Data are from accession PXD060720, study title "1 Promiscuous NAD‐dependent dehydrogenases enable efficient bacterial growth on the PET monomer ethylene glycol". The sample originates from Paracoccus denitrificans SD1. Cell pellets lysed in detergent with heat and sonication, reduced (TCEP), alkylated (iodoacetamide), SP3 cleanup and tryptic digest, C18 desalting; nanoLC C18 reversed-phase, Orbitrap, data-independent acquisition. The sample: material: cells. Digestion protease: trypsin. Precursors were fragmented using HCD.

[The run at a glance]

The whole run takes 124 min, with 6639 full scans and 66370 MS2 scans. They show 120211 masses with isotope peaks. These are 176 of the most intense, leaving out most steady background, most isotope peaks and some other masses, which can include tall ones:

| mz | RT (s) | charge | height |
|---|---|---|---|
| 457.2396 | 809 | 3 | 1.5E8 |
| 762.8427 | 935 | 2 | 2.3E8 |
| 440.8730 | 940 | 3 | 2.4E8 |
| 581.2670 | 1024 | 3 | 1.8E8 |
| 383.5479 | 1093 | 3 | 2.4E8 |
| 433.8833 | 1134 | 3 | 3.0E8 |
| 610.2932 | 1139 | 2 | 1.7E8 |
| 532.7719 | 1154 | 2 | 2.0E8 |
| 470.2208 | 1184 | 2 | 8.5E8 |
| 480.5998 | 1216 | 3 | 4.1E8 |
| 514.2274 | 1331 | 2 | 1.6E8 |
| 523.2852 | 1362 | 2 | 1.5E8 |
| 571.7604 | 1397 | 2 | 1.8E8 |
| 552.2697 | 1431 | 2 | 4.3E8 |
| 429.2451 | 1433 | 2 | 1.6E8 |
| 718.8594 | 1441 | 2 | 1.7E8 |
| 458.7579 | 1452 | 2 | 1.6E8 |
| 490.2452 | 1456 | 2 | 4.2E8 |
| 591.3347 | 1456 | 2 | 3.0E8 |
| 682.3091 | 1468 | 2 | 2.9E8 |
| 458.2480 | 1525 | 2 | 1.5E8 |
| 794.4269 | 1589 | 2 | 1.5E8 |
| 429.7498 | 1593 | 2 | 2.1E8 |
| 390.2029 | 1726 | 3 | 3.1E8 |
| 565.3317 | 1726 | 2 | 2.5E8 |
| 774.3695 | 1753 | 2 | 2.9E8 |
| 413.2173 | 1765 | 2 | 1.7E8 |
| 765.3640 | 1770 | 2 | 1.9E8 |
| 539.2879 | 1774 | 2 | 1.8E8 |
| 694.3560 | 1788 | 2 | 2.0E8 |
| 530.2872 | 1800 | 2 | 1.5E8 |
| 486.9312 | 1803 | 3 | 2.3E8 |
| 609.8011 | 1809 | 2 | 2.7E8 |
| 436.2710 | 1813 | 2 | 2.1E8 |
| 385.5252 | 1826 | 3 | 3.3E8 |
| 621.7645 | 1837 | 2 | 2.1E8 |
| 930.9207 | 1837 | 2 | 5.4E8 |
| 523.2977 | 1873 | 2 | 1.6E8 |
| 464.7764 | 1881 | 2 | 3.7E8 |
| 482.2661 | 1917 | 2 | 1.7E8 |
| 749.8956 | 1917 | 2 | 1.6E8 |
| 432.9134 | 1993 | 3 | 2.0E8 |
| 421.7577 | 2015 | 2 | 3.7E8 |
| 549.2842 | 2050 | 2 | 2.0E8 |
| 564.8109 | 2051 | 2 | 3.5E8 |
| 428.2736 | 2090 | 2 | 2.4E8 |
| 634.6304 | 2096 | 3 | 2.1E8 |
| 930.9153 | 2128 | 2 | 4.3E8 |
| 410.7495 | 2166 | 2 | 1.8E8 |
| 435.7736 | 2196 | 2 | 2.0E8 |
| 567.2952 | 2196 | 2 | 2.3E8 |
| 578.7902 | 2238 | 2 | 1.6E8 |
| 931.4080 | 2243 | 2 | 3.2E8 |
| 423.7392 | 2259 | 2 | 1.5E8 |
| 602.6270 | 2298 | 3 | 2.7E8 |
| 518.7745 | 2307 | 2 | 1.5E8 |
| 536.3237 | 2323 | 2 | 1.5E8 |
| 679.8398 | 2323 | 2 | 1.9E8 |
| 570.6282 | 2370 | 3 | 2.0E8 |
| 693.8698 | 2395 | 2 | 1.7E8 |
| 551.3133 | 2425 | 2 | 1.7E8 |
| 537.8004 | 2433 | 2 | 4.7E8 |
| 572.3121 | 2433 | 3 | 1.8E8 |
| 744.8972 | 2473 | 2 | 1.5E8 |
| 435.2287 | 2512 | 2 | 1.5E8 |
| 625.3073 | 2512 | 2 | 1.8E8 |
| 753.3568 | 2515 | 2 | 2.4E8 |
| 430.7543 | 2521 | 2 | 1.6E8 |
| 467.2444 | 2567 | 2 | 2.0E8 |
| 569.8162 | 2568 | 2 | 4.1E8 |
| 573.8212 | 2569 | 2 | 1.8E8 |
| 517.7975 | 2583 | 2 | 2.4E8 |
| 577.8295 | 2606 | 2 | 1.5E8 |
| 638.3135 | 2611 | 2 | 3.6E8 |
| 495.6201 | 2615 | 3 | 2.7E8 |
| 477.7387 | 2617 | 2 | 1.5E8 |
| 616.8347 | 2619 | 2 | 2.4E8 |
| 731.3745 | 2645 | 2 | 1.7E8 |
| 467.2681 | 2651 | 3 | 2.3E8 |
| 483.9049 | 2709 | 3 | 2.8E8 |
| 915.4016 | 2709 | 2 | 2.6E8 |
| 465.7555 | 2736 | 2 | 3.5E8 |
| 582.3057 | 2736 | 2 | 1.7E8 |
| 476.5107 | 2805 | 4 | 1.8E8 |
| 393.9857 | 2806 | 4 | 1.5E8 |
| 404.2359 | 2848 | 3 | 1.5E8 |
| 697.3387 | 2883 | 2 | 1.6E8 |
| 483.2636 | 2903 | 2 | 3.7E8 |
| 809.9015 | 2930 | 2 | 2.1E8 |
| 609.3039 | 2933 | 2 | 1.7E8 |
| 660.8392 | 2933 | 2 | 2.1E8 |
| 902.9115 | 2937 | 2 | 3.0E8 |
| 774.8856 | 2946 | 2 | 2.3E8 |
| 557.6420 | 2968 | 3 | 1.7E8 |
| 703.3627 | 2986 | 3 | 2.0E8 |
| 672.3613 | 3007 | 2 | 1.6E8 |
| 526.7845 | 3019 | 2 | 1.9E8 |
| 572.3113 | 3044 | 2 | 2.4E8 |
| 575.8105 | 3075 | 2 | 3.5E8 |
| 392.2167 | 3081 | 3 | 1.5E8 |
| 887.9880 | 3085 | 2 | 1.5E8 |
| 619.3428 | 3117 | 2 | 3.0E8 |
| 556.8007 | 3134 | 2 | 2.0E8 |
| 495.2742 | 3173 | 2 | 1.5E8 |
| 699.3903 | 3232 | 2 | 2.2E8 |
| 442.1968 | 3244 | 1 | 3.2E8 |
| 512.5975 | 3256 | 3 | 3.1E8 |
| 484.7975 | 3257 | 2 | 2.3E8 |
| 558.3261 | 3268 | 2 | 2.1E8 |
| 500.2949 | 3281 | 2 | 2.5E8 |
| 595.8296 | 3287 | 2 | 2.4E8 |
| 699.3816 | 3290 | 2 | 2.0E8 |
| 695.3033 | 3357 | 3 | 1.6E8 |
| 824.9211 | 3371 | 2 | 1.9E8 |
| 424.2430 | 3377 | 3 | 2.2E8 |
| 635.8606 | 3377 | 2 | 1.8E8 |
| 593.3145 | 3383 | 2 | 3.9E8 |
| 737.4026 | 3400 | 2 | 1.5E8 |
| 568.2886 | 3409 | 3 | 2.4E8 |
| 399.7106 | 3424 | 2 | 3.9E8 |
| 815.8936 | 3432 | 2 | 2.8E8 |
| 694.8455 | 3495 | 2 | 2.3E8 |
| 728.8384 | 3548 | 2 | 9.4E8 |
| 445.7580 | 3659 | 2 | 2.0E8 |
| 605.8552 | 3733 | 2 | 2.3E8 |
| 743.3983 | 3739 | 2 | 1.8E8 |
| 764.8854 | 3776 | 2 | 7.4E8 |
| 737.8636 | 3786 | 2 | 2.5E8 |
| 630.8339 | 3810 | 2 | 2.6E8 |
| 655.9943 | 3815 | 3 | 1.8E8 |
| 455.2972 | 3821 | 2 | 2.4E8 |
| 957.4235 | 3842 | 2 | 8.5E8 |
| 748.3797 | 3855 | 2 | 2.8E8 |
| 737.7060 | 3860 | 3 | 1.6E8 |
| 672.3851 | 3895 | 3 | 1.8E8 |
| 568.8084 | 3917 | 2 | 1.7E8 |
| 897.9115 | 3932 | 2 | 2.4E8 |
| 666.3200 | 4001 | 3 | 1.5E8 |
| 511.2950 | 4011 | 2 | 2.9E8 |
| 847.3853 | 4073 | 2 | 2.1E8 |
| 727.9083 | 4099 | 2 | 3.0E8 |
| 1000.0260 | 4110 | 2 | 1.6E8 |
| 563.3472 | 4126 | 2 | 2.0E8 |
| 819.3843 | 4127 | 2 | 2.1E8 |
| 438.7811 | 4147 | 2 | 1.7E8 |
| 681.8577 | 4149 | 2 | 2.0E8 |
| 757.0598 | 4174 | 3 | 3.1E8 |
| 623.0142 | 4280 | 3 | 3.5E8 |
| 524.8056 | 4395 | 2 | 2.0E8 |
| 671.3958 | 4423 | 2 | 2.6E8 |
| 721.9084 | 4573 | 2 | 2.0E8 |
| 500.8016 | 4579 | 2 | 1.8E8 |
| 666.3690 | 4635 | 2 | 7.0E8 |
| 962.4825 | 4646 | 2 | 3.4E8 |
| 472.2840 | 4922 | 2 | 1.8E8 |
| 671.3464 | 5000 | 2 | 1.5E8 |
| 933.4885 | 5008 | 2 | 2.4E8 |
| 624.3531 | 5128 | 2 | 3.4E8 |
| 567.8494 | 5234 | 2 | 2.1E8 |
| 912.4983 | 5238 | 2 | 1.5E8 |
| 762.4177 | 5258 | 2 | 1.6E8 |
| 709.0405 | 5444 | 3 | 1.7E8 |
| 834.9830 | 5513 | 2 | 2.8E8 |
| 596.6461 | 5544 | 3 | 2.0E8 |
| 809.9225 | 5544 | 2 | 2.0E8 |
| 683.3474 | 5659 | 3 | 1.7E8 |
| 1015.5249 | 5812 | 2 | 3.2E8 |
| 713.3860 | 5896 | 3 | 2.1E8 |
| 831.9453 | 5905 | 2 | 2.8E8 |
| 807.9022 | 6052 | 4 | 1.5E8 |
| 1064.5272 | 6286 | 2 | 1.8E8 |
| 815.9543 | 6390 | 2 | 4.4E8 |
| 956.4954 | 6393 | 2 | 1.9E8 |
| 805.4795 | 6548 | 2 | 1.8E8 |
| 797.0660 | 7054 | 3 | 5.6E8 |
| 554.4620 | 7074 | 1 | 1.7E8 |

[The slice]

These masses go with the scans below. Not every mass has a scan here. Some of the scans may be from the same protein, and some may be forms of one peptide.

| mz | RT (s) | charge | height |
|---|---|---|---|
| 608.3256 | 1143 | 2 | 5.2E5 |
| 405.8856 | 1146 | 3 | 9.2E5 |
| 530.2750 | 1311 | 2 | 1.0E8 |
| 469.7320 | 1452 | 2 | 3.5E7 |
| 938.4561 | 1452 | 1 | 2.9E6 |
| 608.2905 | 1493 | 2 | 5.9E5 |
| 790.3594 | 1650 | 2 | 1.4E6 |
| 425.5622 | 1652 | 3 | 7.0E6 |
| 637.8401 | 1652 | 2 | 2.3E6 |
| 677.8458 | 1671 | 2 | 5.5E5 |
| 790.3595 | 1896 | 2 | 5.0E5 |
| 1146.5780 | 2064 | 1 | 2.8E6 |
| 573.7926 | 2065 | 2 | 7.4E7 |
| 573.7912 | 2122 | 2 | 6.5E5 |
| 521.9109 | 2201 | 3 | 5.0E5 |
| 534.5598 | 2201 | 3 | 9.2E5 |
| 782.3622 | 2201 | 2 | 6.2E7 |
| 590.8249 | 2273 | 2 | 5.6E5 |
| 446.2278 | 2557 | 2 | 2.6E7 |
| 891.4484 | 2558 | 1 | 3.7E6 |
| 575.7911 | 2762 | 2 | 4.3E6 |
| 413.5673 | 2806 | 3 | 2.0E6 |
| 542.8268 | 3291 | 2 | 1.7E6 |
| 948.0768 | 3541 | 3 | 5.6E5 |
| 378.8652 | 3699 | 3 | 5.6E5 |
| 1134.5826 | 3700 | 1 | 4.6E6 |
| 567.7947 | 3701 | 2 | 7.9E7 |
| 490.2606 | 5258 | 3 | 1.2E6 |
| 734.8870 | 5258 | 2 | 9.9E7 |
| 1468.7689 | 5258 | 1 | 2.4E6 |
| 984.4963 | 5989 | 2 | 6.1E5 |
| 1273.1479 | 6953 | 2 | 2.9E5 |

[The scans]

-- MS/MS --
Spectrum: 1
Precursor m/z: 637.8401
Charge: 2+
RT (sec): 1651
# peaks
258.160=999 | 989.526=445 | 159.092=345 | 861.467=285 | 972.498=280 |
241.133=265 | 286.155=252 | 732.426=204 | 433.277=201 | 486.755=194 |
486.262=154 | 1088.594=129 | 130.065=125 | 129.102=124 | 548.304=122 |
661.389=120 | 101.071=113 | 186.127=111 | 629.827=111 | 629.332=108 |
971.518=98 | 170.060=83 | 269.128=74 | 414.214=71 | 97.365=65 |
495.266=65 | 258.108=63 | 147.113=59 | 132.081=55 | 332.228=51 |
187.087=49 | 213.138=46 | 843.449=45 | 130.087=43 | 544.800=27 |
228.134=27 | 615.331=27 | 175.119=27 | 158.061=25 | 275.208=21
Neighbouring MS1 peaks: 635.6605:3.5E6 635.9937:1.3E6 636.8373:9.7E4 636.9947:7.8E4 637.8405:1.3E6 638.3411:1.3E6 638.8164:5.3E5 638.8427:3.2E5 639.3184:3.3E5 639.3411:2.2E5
Peptide call: WVQEALDTGKK
Confidence in the match: confident
Also possible: none close
Protein: Histone family protein nucleoid-structuring protein H-NS (Pden_2782, A1B5S2)
Matched peaks: 147.113 y1, 275.208 y2, 332.228 y3, 433.277 y4, 548.304 y5, 661.389 y6, 732.426 y7, 861.467 y8, 989.526 y9, 495.266 y9^2+, 1088.594 y10, 544.800 y10^2+, 286.155 b2, 414.214 b3, 129.102 y1-18, 130.087 y1-17, 971.518 y9-18, 972.498 y9-17, 486.262 y9-18^2+, 486.755 y9-17^2+, 258.160 a2, 629.332 precursor-17^2+, 228.134 int. VQ, 258.108 int. QE, 101.071 imm(Q), 159.092 imm(W)

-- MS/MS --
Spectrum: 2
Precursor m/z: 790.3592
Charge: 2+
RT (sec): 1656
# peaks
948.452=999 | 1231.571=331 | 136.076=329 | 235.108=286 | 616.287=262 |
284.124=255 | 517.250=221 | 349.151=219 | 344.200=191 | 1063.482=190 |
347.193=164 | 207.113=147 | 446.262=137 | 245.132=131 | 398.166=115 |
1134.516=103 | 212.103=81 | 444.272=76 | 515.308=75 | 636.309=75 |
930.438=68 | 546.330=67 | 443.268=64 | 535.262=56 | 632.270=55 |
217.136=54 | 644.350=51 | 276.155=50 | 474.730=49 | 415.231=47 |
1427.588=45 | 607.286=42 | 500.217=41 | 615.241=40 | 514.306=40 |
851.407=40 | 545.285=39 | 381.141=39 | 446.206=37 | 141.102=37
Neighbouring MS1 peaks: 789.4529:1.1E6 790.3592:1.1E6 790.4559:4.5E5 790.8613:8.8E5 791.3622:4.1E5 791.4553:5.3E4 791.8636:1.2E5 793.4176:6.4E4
Peptide call: YANPADPSQTW(+15.99)TGR
Confidence in the match: likely
Also possible: none close
Protein: Histone family protein nucleoid-structuring protein H-NS (Pden_2782, A1B5S2), if the peptide is right
Matched peaks: 535.262 y4, 636.309 y5, 851.407 y7, 948.452 y8, 474.730 y8^2+, 1063.482 y9, 1134.516 y10, 1231.571 y11, 616.287 y11^2+, 235.108 b2, 349.151 b3, 446.206 b4, 632.270 b6, 517.250 y4-18, 930.438 y8-18, 607.286 y11-18^2+, 500.217 b5-17, 615.241 b6-17, 207.113 a2, 212.103 int. NP, 284.124 int. PAD, 398.166 int. NPAD, 136.076 imm(Y)

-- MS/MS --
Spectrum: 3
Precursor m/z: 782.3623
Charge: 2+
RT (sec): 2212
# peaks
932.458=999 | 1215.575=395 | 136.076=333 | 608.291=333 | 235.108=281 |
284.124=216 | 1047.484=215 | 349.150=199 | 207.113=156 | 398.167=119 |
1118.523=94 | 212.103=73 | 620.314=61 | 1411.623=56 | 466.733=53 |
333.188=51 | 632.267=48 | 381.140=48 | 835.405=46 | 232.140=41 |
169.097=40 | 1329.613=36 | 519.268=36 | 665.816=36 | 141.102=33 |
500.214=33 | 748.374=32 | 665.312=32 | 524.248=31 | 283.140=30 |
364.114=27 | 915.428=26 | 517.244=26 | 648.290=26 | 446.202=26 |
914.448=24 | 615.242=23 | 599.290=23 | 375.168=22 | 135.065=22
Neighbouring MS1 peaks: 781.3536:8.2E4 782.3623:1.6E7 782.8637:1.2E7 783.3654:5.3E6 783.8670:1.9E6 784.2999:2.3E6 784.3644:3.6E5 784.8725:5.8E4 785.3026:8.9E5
Peptide call: YANPADPSQTWTGR
Confidence in the match: confident
Also possible: none close
Protein: Histone family protein nucleoid-structuring protein H-NS (Pden_2782, A1B5S2)
Matched peaks: 232.140 y2, 333.188 y3, 519.268 y4, 620.314 y5, 748.374 y6, 835.405 y7, 932.458 y8, 466.733 y8^2+, 1047.484 y9, 524.248 y9^2+, 1118.523 y10, 1215.575 y11, 608.291 y11^2+, 1329.613 y12, 665.312 y12^2+, 235.108 b2, 349.150 b3, 446.202 b4, 517.244 b5, 632.267 b6, 914.448 y8-18, 915.428 y8-17, 599.290 y11-18^2+, 500.214 b5-17, 615.242 b6-17, 207.113 a2, 141.102 int. PA-28, 169.097 int. PA, 212.103 int. NP, 283.140 int. ANP, 284.124 int. PAD, 398.167 int. NPAD, 136.076 imm(Y), 665.816 y12^2+ isotope

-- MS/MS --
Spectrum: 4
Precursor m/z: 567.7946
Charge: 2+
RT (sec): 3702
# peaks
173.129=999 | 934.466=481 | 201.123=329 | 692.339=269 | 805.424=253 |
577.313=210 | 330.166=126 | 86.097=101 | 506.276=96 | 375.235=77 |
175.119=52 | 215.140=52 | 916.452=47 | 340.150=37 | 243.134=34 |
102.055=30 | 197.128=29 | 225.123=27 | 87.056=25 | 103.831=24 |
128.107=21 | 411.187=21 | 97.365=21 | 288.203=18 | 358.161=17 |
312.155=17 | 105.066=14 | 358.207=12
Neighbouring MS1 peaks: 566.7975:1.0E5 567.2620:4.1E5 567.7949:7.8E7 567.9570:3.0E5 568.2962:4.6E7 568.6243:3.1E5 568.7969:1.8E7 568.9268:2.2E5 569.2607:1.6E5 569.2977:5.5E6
Peptide call: SIELDAMSLR
Confidence in the match: confident
Also possible: none close
Protein: Histone family protein nucleoid-structuring protein H-NS (Pden_2782, A1B5S2)
Matched peaks: 175.119 y1, 288.203 y2, 375.235 y3, 506.276 y4, 577.313 y5, 692.339 y6, 805.424 y7, 934.466 y8, 201.123 b2, 330.166 b3, 358.207 y3-17, 916.452 y8-18, 312.155 b3-18, 173.129 a2, 215.140 int. IE-28, 225.123 int. IE-18, 243.134 int. IE, 340.150 int. ELD-18, 358.161 int. ELD, 86.097 imm(L/I), 102.055 imm(E)

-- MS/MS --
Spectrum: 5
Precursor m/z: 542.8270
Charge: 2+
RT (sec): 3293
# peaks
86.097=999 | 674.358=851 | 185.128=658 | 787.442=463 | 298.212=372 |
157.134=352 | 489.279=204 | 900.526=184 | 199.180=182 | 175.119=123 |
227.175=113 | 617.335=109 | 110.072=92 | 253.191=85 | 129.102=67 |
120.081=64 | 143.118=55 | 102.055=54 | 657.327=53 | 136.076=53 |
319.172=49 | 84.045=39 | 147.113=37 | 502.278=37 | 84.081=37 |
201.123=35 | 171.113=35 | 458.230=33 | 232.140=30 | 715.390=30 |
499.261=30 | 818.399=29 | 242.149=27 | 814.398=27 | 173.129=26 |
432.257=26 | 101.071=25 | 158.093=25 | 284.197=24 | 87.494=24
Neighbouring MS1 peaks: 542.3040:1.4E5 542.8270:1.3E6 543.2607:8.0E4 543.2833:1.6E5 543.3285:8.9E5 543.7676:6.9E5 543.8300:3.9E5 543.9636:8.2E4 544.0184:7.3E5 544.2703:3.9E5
Peptide call: ALLLGQGLSGR
Confidence in the match: confident
Also possible: none close
Protein: Protoporphyrinogen IX oxidase (Pden_0001, A1AXX4)
Matched peaks: 175.119 y1, 232.140 y2, 319.172 y3, 432.257 y4, 489.279 y5, 617.335 y6, 674.358 y7, 787.442 y8, 900.526 y9, 185.128 b2, 298.212 b3, 158.093 y1-17, 657.327 y7-17, 157.134 a2, 143.118 int. LG-28, 171.113 int. LG, 173.129 int. LS-28, 199.180 int. LL-28, 201.123 int. LS, 227.175 int. LL, 284.197 int. LLG, 84.045 imm(Q-17), 86.097 imm(L/I), 101.071 imm(Q)

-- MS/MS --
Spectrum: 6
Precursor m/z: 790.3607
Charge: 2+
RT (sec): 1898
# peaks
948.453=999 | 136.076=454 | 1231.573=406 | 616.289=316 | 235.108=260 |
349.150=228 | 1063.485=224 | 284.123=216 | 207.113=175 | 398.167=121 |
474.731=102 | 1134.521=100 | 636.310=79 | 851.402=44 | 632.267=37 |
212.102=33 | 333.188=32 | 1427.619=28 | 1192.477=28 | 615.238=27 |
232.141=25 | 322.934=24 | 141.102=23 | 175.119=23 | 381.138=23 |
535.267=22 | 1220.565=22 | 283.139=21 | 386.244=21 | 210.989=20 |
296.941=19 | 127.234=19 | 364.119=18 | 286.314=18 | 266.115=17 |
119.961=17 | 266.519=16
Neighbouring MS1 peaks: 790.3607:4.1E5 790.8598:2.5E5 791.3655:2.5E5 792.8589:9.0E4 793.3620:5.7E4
Against scan 3, the neutral mass is about 16.00 Da heavier. Recurring here: that scan's b2, b3, b6, y2 and y3. Shifted by that mass, divided by the ion's charge: that scan's y4 to 535.267, y5 to 636.310, y7 to 851.402, y8 to 948.453, y8^2+ to 474.731.
Peptide call: YANPADPSQTW(+15.99)TGR
Confidence in the match: probable
Also possible: none close
Protein: Histone family protein nucleoid-structuring protein H-NS (Pden_2782, A1B5S2)
Matched peaks: 175.119 y1, 232.141 y2, 333.188 y3, 535.267 y4, 636.310 y5, 851.402 y7, 948.453 y8, 474.731 y8^2+, 1063.485 y9, 1134.521 y10, 1231.573 y11, 616.289 y11^2+, 235.108 b2, 349.150 b3, 632.267 b6, 615.238 b6-17, 207.113 a2, 212.102 int. NP, 283.139 int. ANP, 284.123 int. PAD, 398.167 int. NPAD, 136.076 imm(Y)

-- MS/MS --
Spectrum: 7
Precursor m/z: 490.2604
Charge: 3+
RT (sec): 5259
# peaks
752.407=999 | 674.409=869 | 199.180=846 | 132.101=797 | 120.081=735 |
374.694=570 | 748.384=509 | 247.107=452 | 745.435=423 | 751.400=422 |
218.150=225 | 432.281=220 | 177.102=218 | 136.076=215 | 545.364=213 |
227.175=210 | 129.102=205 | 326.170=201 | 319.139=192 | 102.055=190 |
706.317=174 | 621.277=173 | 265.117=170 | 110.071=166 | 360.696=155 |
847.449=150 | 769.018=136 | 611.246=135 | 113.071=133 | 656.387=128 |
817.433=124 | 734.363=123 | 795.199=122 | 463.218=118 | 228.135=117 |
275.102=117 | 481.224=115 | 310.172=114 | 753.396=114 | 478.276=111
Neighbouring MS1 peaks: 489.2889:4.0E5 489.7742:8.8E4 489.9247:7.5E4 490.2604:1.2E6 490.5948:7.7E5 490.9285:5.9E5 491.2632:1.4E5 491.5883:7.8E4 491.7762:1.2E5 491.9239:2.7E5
Peptide call: EYGFNLAELTIAK
Confidence in the match: confident
Also possible: none close
Protein: Histone family protein nucleoid-structuring protein H-NS (Pden_2782, A1B5S2)
Matched peaks: 218.150 y2, 432.281 y4, 545.364 y5, 674.409 y6, 611.246 b5, 129.102 y1-18, 478.276 y9-17^2+, 275.102 b2-18, 706.317 b6-18, 102.055 a1, 265.117 a2, 319.139 int. GFN, 120.081 imm(F), 136.076 imm(Y)

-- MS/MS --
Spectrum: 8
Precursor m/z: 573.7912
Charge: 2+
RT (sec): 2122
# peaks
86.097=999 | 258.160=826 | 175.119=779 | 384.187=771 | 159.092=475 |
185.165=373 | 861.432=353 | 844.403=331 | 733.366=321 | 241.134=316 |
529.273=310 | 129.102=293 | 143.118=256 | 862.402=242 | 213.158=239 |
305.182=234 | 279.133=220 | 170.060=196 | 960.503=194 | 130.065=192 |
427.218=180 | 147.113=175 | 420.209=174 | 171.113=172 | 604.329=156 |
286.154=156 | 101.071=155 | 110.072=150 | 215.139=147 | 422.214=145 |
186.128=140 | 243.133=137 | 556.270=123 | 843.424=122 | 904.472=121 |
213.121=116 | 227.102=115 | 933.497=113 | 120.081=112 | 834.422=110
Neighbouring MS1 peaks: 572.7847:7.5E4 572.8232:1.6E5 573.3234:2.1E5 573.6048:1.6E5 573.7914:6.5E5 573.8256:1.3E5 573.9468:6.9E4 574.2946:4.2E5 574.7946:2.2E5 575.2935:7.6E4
Compared with scan 1, this peptide measures about 128.10 Da lighter. Recurring here: that scan's b2 and y1. Moved by the same mass: scan 1's y4 to 305.182 (y3 here), y5 to 420.209 (y4 here), y7 to 604.329 (y6 here), y8 to 733.366 (y7 here), y9 to 861.432 (y8 here).
Peptide call: WVQEALDTGK
Confidence in the match: confident
Also possible: none close
Protein: Histone family protein nucleoid-structuring protein H-NS (Pden_2782, A1B5S2)
Matched peaks: 147.113 y1, 305.182 y3, 420.209 y4, 604.329 y6, 733.366 y7, 861.432 y8, 960.503 y9, 286.154 b2, 129.102 y1-18, 843.424 y8-18, 844.403 y8-17, 422.214 y8-18^2+, 258.160 a2, 86.097 imm(L/I), 101.071 imm(Q), 159.092 imm(W)

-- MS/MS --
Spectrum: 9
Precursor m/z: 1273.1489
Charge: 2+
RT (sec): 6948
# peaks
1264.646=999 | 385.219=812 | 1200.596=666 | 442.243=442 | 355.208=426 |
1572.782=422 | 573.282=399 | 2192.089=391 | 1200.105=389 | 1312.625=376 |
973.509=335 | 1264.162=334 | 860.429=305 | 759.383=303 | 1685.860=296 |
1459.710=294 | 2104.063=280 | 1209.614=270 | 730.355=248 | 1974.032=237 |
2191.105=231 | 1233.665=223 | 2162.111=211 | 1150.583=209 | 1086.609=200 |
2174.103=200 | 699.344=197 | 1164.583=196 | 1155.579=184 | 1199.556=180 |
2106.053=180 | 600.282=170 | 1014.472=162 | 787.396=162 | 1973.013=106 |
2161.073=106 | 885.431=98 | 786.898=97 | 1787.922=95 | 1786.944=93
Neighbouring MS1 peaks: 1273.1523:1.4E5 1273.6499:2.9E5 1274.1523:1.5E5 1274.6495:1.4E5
Peptide call: no confident match

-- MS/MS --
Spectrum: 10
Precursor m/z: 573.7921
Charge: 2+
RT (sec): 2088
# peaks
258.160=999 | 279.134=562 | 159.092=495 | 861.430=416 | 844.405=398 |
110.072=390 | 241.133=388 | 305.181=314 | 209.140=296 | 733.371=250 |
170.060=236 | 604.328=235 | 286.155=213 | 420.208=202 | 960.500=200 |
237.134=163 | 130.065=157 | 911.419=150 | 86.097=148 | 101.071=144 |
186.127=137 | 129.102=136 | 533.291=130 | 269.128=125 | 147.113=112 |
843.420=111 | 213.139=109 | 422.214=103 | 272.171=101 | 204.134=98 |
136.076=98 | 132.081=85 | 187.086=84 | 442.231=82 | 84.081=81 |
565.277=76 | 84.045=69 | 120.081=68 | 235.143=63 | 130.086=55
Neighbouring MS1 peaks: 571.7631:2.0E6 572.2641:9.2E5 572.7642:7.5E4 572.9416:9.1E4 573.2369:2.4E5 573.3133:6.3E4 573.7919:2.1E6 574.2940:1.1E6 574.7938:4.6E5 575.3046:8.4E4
Same precursor as scan 8. The peaks in common include that scan's b2, y1, y3, y4, y6, y7, y8 and y9.
Peptide call: WVQEALDTGK
Confidence in the match: confident
Also possible: none close
Protein: Histone family protein nucleoid-structuring protein H-NS (Pden_2782, A1B5S2)
Matched peaks: 147.113 y1, 204.134 y2, 305.181 y3, 420.208 y4, 533.291 y5, 604.328 y6, 733.371 y7, 861.430 y8, 960.500 y9, 286.155 b2, 129.102 y1-18, 130.086 y1-17, 843.420 y8-18, 844.405 y8-17, 422.214 y8-18^2+, 258.160 a2, 565.277 precursor-17^2+, 442.231 int. QEAL, 84.045 imm(E-18), 84.081 imm(K-17), 86.097 imm(L/I), 101.071 imm(Q), 159.092 imm(W)

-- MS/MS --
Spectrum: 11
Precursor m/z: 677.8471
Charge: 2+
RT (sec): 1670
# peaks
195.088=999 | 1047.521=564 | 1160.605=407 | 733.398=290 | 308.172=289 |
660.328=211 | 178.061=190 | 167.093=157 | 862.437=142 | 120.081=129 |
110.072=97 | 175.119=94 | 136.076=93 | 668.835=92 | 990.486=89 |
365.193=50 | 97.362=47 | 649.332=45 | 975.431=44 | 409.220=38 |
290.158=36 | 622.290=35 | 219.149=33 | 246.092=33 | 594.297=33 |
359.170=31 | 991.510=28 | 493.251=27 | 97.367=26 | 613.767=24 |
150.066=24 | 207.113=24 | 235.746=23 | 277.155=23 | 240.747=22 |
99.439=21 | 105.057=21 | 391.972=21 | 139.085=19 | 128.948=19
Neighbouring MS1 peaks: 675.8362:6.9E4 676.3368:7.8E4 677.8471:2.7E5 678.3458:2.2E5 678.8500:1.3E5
Peptide call: GHLGQEPVQSFR
Confidence in the match: confident
Also possible: none close
Protein: Protoporphyrinogen IX oxidase (Pden_0001, A1AXX4)
Matched peaks: 175.119 y1, 409.220 y3, 733.398 y6, 862.437 y7, 1047.521 y9, 1160.605 y10, 649.332 y11^2+, 195.088 b2, 308.172 b3, 365.193 b4, 493.251 b5, 622.290 b6, 290.158 b3-18, 167.093 a2, 594.297 a6, 668.835 precursor-18^2+, 110.072 imm(H), 120.081 imm(F)

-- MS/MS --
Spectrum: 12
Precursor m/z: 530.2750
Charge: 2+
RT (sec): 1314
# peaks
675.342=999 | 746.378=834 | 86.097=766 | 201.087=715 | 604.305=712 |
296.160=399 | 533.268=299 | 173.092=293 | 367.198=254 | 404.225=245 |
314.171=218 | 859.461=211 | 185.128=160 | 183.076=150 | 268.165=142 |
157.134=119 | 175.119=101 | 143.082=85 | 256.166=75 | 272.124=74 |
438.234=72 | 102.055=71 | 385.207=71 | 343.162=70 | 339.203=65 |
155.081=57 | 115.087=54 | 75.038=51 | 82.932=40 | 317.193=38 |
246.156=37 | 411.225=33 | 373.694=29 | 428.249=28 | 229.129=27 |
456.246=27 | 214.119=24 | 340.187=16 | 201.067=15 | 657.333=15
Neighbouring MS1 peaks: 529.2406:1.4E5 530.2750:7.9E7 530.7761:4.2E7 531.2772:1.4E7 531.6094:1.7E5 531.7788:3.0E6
Peptide call: EALAAAESAAR
Confidence in the match: confident
Also possible: none close
Protein: Histone family protein nucleoid-structuring protein H-NS (Pden_2782, A1B5S2)
Matched peaks: 175.119 y1, 246.156 y2, 317.193 y3, 404.225 y4, 533.268 y5, 604.305 y6, 675.342 y7, 746.378 y8, 373.694 y8^2+, 859.461 y9, 201.087 b2, 314.171 b3, 385.207 b4, 456.246 b5, 229.129 y2-17, 657.333 y7-18, 183.076 b2-18, 296.160 b3-18, 367.198 b4-18, 438.234 b5-18, 102.055 a1, 173.092 a2, 428.249 a5, 115.087 int. AA-28, 143.082 int. AA, 157.134 int. AL-28, 185.128 int. AL, 214.119 int. AAA, 256.166 int. ALA, 272.124 int. AAE, 343.162 int. AAAE, 86.097 imm(L/I)

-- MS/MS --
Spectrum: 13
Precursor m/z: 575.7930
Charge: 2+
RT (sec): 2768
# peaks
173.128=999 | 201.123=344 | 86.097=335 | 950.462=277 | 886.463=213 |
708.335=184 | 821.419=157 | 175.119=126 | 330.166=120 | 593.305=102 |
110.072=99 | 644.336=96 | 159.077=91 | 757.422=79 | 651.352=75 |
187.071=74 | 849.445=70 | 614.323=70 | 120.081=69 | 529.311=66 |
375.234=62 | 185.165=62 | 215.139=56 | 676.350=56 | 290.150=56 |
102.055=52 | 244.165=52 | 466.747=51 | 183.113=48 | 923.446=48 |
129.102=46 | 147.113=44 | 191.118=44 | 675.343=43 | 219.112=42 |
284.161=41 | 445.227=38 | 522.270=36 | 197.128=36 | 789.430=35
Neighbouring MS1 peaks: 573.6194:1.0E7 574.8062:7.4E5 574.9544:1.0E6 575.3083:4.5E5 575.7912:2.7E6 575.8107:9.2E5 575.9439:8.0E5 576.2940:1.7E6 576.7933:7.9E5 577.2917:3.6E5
Relative to scan 4, this peptide measures about 16.00 Da heavier. The peaks in common include that scan's b2, b3, y1 and y3. Shifted by that mass: that scan's y4 to 522.270, y5 to 593.305, y6 to 708.335, y7 to 821.419, y8 to 950.462.
Peptide call: SIELDAM(+15.99)SLR
Confidence in the match: confident
Also possible: none close
Protein: Histone family protein nucleoid-structuring protein H-NS (Pden_2782, A1B5S2)
Matched peaks: 175.119 y1, 375.234 y3, 522.270 y4, 593.305 y5, 708.335 y6, 821.419 y7, 950.462 y8, 201.123 b2, 330.166 b3, 529.311 y5-64, 644.336 y6-64, 757.422 y7-64, 886.463 y8-64, 183.113 b2-18, 173.128 a2, 159.077 int. DA-28, 187.071 int. DA, 86.097 imm(L/I), 102.055 imm(E)

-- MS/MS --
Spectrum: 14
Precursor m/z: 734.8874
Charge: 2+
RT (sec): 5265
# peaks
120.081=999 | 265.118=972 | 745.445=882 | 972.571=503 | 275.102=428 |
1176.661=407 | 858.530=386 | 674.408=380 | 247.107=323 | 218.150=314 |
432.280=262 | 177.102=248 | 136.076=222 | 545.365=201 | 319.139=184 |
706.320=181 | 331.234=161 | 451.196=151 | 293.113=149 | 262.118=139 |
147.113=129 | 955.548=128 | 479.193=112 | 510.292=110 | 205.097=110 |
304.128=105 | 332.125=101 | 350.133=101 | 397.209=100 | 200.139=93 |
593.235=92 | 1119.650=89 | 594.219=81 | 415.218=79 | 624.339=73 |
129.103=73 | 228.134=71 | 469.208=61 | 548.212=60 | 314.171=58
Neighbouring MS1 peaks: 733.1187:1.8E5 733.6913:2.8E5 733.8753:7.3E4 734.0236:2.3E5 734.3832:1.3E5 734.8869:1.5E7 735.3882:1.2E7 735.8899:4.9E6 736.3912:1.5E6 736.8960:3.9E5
Same neutral mass as scan 7, in a different charge state and at about the same time. The peaks in common include that scan's y2, y4, y5 and y6.
Peptide call: EYGFNLAELTIAK
Confidence in the match: confident
Also possible: none close
Protein: Histone family protein nucleoid-structuring protein H-NS (Pden_2782, A1B5S2)
Matched peaks: 147.113 y1, 218.150 y2, 331.234 y3, 432.280 y4, 545.365 y5, 674.408 y6, 745.445 y7, 858.530 y8, 972.571 y9, 1119.650 y10, 1176.661 y11, 293.113 b2, 350.133 b3, 129.103 y1-18, 200.139 y2-18, 955.548 y9-17, 275.102 b2-18, 332.125 b3-18, 479.193 b4-18, 593.235 b5-18, 594.219 b5-17, 706.320 b6-18, 265.118 a2, 177.102 int. GF-28, 205.097 int. GF, 228.134 int. NL, 262.118 int. FN, 314.171 int. LAE, 319.139 int. GFN, 415.218 int. AELT, 120.081 imm(F), 136.076 imm(Y)

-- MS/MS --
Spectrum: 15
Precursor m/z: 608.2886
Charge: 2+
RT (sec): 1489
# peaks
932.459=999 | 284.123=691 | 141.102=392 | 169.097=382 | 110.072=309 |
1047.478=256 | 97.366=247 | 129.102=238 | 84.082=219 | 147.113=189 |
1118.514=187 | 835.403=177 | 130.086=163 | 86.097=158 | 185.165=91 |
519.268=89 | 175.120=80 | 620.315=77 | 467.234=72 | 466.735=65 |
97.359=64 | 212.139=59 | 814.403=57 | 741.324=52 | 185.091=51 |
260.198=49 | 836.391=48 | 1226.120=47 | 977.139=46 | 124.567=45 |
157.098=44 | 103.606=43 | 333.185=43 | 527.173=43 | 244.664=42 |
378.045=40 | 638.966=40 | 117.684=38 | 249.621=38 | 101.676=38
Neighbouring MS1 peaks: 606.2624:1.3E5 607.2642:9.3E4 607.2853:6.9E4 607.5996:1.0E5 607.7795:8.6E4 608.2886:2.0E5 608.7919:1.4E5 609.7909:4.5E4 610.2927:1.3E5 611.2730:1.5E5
Compared with scan 3, the neutral mass is about 348.15 Da lighter. The peaks in common include scan 3's y3, y4, y5, y7, y8, y8^2+, y9 and y10. Shifted by that mass: scan 3's b5 to 169.097 (b2 here), b6 to 284.123 (b3 here).
Peptide call: PADPSQTWTGR
Confidence in the match: confident
Also possible: none close
Protein: Histone family protein nucleoid-structuring protein H-NS (Pden_2782, A1B5S2)
Matched peaks: 175.120 y1, 333.185 y3, 519.268 y4, 620.315 y5, 835.403 y7, 932.459 y8, 466.735 y8^2+, 1047.478 y9, 1118.514 y10, 169.097 b2, 284.123 b3, 141.102 a2, 157.098 int. PS-28, 185.091 int. PS, 467.234 y8^2+ isotope

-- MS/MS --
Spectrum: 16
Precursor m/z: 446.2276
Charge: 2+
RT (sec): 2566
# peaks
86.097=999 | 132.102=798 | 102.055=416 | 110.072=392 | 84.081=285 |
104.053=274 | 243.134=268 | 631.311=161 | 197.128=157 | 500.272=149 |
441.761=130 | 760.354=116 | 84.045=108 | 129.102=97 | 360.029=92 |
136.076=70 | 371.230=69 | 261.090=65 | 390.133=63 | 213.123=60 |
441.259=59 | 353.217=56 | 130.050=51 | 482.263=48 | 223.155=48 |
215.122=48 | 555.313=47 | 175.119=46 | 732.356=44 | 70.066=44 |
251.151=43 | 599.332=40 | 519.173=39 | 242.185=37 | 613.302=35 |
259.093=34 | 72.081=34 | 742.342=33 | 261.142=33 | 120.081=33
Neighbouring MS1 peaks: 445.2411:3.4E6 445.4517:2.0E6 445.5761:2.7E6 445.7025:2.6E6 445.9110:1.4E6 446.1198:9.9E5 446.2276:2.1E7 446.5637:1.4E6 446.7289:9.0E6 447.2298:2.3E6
Peptide call: KLEEMEI
Confidence in the match: confident
Also possible: none close
Protein: Histone family protein nucleoid-structuring protein H-NS (Pden_2782, A1B5S2)
Matched peaks: 132.102 y1, 261.142 y2, 242.185 b2, 371.230 b3, 500.272 b4, 631.311 b5, 760.354 b6, 243.134 y2-18, 353.217 b3-18, 482.263 b4-18, 613.302 b5-18, 742.342 b6-18, 732.356 a6, 259.093 int. EE, 261.090 int. EM, 390.133 int. EEM, 519.173 int. EEME, 84.045 imm(E-18), 84.081 imm(K-17), 86.097 imm(L/I), 102.055 imm(E), 104.053 imm(M)

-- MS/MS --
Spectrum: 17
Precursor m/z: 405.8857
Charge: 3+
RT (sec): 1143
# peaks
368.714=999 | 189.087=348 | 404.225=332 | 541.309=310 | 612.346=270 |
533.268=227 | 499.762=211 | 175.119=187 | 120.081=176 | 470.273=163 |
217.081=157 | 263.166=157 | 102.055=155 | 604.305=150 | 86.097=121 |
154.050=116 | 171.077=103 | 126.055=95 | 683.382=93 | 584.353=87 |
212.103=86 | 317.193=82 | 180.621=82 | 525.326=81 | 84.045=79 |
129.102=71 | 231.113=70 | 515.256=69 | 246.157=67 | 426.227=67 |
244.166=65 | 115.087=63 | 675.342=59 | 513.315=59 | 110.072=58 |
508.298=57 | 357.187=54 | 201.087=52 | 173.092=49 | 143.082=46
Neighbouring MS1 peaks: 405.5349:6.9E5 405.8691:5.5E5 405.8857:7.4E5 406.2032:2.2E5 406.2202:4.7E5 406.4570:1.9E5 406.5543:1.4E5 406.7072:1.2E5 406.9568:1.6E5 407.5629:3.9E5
Against scan 12, the neutral mass is about 156.10 Da heavier. Recurring here: that scan's y1, y2, y3, y4, y5, y6 and y7. Shifted by that mass: scan 12's b2 to 357.187 (b3 here), b3 to 470.273 (b4 here), b4 to 541.309 (b5 here), b5 to 612.346 (b6 here).
Peptide call: REALAAAESAAR
Confidence in the match: confident
Also possible: none close
Protein: Histone family protein nucleoid-structuring protein H-NS (Pden_2782, A1B5S2)
Matched peaks: 175.119 y1, 246.157 y2, 317.193 y3, 404.225 y4, 533.268 y5, 604.305 y6, 675.342 y7, 357.187 b3, 470.273 b4, 541.309 b5, 612.346 b6, 683.382 b7, 515.256 y5-18, 513.315 a5, 584.353 a6, 84.045 imm(E-18), 86.097 imm(L/I), 102.055 imm(E)

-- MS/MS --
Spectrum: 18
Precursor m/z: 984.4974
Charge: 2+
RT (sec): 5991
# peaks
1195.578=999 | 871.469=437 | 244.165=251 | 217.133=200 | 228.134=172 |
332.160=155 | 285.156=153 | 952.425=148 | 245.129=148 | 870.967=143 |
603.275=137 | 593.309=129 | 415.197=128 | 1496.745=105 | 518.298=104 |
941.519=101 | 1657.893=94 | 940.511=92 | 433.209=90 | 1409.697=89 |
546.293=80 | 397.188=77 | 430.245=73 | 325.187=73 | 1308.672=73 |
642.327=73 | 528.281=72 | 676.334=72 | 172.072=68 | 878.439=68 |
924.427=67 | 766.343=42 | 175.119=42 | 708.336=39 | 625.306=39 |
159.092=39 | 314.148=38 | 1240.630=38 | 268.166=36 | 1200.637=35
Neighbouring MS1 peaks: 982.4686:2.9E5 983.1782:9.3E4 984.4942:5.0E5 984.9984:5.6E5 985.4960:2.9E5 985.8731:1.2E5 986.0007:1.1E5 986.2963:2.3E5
Peptide call: LNPFSTLPGYGIDYWPK
Confidence in the match: confident
Also possible: none close
Protein: Sulfoacetaldehyde acetyltransferase (Pden_1642, A1B2J5)
Matched peaks: 244.165 y2, 430.245 y3, 593.309 y4, 708.336 y5, 878.439 y7, 1195.578 y10, 1308.672 y11, 1409.697 y12, 1496.745 y13, 228.134 b2, 325.187 b3, 642.327 b6-18, 217.133 int. PF-28, 245.129 int. PF, 268.166 int. LPG, 314.148 int. PFS-18, 332.160 int. PFS, 433.209 int. PFST, 546.293 int. PFSTL, 603.275 int. PGYGID, 159.092 imm(W)

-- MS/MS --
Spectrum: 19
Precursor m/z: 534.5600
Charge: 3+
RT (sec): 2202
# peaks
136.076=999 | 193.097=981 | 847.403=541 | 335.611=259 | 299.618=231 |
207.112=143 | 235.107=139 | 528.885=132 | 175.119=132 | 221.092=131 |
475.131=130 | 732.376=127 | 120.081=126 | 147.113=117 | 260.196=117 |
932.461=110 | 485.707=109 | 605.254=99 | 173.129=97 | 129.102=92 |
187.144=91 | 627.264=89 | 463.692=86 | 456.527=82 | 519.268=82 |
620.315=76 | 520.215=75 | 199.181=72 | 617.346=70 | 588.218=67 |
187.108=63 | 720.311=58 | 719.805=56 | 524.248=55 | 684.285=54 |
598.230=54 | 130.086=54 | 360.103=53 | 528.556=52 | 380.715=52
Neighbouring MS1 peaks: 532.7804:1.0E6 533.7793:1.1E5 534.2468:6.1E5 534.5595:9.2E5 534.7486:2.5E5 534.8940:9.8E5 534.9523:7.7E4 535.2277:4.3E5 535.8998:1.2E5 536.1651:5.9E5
Relative to scan 3, this peptide measures about 37.95 Da heavier. The peaks in common include scan 3's b2, y4, y5 and y8. Shifted by that mass, divided by the ion's charge: scan 3's y11^2+ to 627.264, y12^2+ to 684.285.
Peptide call: YANPADPSQTWTGR and a calcium ion in place of two protons (+37.947 Da), position not fixed by the fragments
Confidence in the match: likely
Also possible: none close
Protein: Histone family protein nucleoid-structuring protein H-NS (Pden_2782, A1B5S2), if the peptide is right
Matched peaks: 175.119 y1, 519.268 y4, 620.315 y5, 932.461 y8, 627.264 y11^2+, 684.285 y12^2+, 456.527 y12^3+, 719.805 y13^2+, 235.107 b2, 207.112 a2, 528.556 precursor-18^3+, 528.885 precursor-17^3+, 136.076 imm(Y), 720.311 y13^2+ isotope

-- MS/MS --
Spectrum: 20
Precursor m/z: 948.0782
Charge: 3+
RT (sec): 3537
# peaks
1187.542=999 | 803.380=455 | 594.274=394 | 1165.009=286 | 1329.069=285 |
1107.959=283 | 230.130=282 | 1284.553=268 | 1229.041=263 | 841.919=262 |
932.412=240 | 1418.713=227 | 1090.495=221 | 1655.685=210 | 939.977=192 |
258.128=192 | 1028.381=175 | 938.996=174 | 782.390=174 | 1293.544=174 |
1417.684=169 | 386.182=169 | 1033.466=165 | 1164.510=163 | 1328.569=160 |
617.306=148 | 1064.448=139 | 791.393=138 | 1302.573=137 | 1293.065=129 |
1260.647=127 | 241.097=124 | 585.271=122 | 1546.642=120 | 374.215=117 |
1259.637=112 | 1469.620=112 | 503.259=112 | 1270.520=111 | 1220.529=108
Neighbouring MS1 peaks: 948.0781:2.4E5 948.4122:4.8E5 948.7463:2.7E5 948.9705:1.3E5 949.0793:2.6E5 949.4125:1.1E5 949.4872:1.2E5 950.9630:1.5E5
Peptide call: WAQELSSLDHEEDDPGTEWNEQAR
Confidence in the match: confident
Also possible: none close
Protein: Sulfoacetaldehyde acetyltransferase (Pden_1642, A1B2J5)
Matched peaks: 374.215 y3, 503.259 y4, 617.306 y5, 803.380 y6, 932.412 y7, 1033.466 y8, 1090.495 y9, 1187.542 y10, 594.274 y10^2+, 1302.573 y11, 1546.642 y13, 1064.448 y18^2+, 1107.959 y19^2+, 1164.510 y20^2+, 1229.041 y21^2+, 1293.065 y22^2+, 1328.569 y23^2+, 258.128 b2, 386.182 b3, 1655.685 b14, 585.271 y10-18^2+, 1284.553 y11-18, 1220.529 y21-17^2+, 230.130 a2, 1165.009 y20^2+ isotope, 1329.069 y23^2+ isotope

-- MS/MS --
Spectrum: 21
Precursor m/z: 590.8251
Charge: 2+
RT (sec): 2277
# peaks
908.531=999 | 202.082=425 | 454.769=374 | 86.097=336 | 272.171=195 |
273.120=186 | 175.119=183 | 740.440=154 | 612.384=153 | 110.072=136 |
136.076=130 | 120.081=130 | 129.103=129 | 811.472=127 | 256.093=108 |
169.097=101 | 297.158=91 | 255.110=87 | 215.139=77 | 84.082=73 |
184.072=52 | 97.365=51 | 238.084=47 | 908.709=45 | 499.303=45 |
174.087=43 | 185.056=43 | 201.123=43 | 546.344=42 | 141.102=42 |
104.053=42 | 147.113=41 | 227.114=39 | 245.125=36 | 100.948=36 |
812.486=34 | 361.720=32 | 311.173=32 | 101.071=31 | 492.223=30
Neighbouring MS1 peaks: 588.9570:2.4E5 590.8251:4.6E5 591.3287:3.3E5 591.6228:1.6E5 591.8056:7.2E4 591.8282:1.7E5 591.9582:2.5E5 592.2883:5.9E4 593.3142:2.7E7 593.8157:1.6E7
Peptide call: NSAPAQINIPR
Confidence in the match: confident
Also possible: none close
Protein: Sulfoacetaldehyde acetyltransferase (Pden_1642, A1B2J5)
Matched peaks: 175.119 y1, 272.171 y2, 499.303 y4, 612.384 y5, 740.440 y6, 811.472 y7, 908.531 y8, 454.769 y8^2+, 202.082 b2, 273.120 b3, 184.072 b2-18, 185.056 b2-17, 255.110 b3-18, 256.093 b3-17, 174.087 a2, 245.125 a3, 141.102 int. AP-28, 169.097 int. AP, 297.158 int. PAQ, 86.097 imm(L/I), 101.071 imm(Q)

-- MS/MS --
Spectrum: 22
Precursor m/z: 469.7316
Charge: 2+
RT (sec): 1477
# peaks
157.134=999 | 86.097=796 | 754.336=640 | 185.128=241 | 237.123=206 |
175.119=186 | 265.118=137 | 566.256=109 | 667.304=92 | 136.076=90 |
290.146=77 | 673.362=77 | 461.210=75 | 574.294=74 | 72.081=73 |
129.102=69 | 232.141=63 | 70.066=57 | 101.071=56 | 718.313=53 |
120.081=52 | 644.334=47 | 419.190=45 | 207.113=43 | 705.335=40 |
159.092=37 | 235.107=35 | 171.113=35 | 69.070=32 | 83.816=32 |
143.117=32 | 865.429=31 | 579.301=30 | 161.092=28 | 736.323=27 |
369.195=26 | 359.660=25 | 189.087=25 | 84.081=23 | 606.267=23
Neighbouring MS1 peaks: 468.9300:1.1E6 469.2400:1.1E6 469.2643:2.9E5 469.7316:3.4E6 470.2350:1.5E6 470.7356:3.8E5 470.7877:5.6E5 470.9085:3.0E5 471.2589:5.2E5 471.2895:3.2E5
Peptide call: AISTFEDR
Confidence in the match: confident
Also possible: none close
Protein: Histone family protein nucleoid-structuring protein H-NS (Pden_2782, A1B5S2)
Matched peaks: 175.119 y1, 290.146 y2, 419.190 y3, 566.256 y4, 667.304 y5, 754.336 y6, 185.128 b2, 736.323 y6-18, 157.134 a2, 161.092 int. ST-28, 189.087 int. ST, 86.097 imm(L/I), 120.081 imm(F)

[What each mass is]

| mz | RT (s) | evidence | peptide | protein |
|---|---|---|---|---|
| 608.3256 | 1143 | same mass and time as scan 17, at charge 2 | REALAAAESAAR | Histone family protein nucleoid-structuring protein H-NS (A1B5S2) |
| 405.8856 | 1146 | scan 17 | REALAAAESAAR | Histone family protein nucleoid-structuring protein H-NS (A1B5S2) |
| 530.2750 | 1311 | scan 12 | EALAAAESAAR | Histone family protein nucleoid-structuring protein H-NS (A1B5S2) |
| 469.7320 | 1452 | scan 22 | AISTFEDR | Histone family protein nucleoid-structuring protein H-NS (A1B5S2) |
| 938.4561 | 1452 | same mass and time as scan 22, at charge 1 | AISTFEDR | Histone family protein nucleoid-structuring protein H-NS (A1B5S2) |
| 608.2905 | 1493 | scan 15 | PADPSQTWTGR | Histone family protein nucleoid-structuring protein H-NS (A1B5S2) |
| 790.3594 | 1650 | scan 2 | YANPADPSQTW(+15.99)TGR (uncertain) | Histone family protein nucleoid-structuring protein H-NS (A1B5S2), if the peptide is right |
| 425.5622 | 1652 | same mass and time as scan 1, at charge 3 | WVQEALDTGKK | Histone family protein nucleoid-structuring protein H-NS (A1B5S2) |
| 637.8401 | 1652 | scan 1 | WVQEALDTGKK | Histone family protein nucleoid-structuring protein H-NS (A1B5S2) |
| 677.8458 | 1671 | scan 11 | GHLGQEPVQSFR | Protoporphyrinogen IX oxidase (A1AXX4) |
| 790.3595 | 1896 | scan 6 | YANPADPSQTW(+15.99)TGR | Histone family protein nucleoid-structuring protein H-NS (A1B5S2) |
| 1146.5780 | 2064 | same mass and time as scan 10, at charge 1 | WVQEALDTGK | Histone family protein nucleoid-structuring protein H-NS (A1B5S2) |
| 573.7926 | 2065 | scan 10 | WVQEALDTGK | Histone family protein nucleoid-structuring protein H-NS (A1B5S2) |
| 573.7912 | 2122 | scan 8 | WVQEALDTGK | Histone family protein nucleoid-structuring protein H-NS (A1B5S2) |
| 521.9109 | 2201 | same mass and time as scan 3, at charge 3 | YANPADPSQTWTGR | Histone family protein nucleoid-structuring protein H-NS (A1B5S2) |
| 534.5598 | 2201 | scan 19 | YANPADPSQTWTGR with a calcium ion in place of two protons (+37.947 Da) (unlocalised) (uncertain) | Histone family protein nucleoid-structuring protein H-NS (A1B5S2), if the peptide is right |
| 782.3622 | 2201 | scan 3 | YANPADPSQTWTGR | Histone family protein nucleoid-structuring protein H-NS (A1B5S2) |
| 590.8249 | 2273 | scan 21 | NSAPAQINIPR | Sulfoacetaldehyde acetyltransferase (A1B2J5) |
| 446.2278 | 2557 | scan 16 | KLEEMEI | Histone family protein nucleoid-structuring protein H-NS (A1B5S2) |
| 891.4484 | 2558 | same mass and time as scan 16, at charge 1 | KLEEMEI | Histone family protein nucleoid-structuring protein H-NS (A1B5S2) |
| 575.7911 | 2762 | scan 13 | SIELDAM(+15.99)SLR | Histone family protein nucleoid-structuring protein H-NS (A1B5S2) |
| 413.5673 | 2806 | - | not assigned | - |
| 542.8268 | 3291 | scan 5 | ALLLGQGLSGR | Protoporphyrinogen IX oxidase (A1AXX4) |
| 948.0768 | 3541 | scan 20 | WAQELSSLDHEEDDPGTEWNEQAR | Sulfoacetaldehyde acetyltransferase (A1B2J5) |
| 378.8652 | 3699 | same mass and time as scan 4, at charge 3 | SIELDAMSLR | Histone family protein nucleoid-structuring protein H-NS (A1B5S2) |
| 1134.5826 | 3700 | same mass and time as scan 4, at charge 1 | SIELDAMSLR | Histone family protein nucleoid-structuring protein H-NS (A1B5S2) |
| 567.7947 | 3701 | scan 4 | SIELDAMSLR | Histone family protein nucleoid-structuring protein H-NS (A1B5S2) |
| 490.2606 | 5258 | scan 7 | EYGFNLAELTIAK | Histone family protein nucleoid-structuring protein H-NS (A1B5S2) |
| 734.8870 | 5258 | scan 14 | EYGFNLAELTIAK | Histone family protein nucleoid-structuring protein H-NS (A1B5S2) |
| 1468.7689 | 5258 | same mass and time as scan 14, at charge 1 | EYGFNLAELTIAK | Histone family protein nucleoid-structuring protein H-NS (A1B5S2) |
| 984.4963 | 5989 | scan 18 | LNPFSTLPGYGIDYWPK | Sulfoacetaldehyde acetyltransferase (A1B2J5) |
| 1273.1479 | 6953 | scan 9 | not assigned | - |

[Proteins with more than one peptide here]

- Scans 1, 3, 4, 6, 7, 8, 10, 12, 13, 14, 15, 16, 17 and 22: 10 peptides of Histone family protein nucleoid-structuring protein H-NS (Pden_2782, A1B5S2). These scans cover residues 2-11, 23-30, 33-57, 67-80 and 86-102 of its 102 residues. Scans 2 and 19 may belong here too.
- Scans 5 and 11: 2 peptides of Protoporphyrinogen IX oxidase (Pden_0001, A1AXX4). These scans cover residues 41-52 and 114-124 of its 148 residues.
- Scans 18, 20 and 21: 3 peptides of Sulfoacetaldehyde acetyltransferase (Pden_1642, A1B2J5). These scans cover residues 150-160, 274-290 and 352-375 of its 593 residues.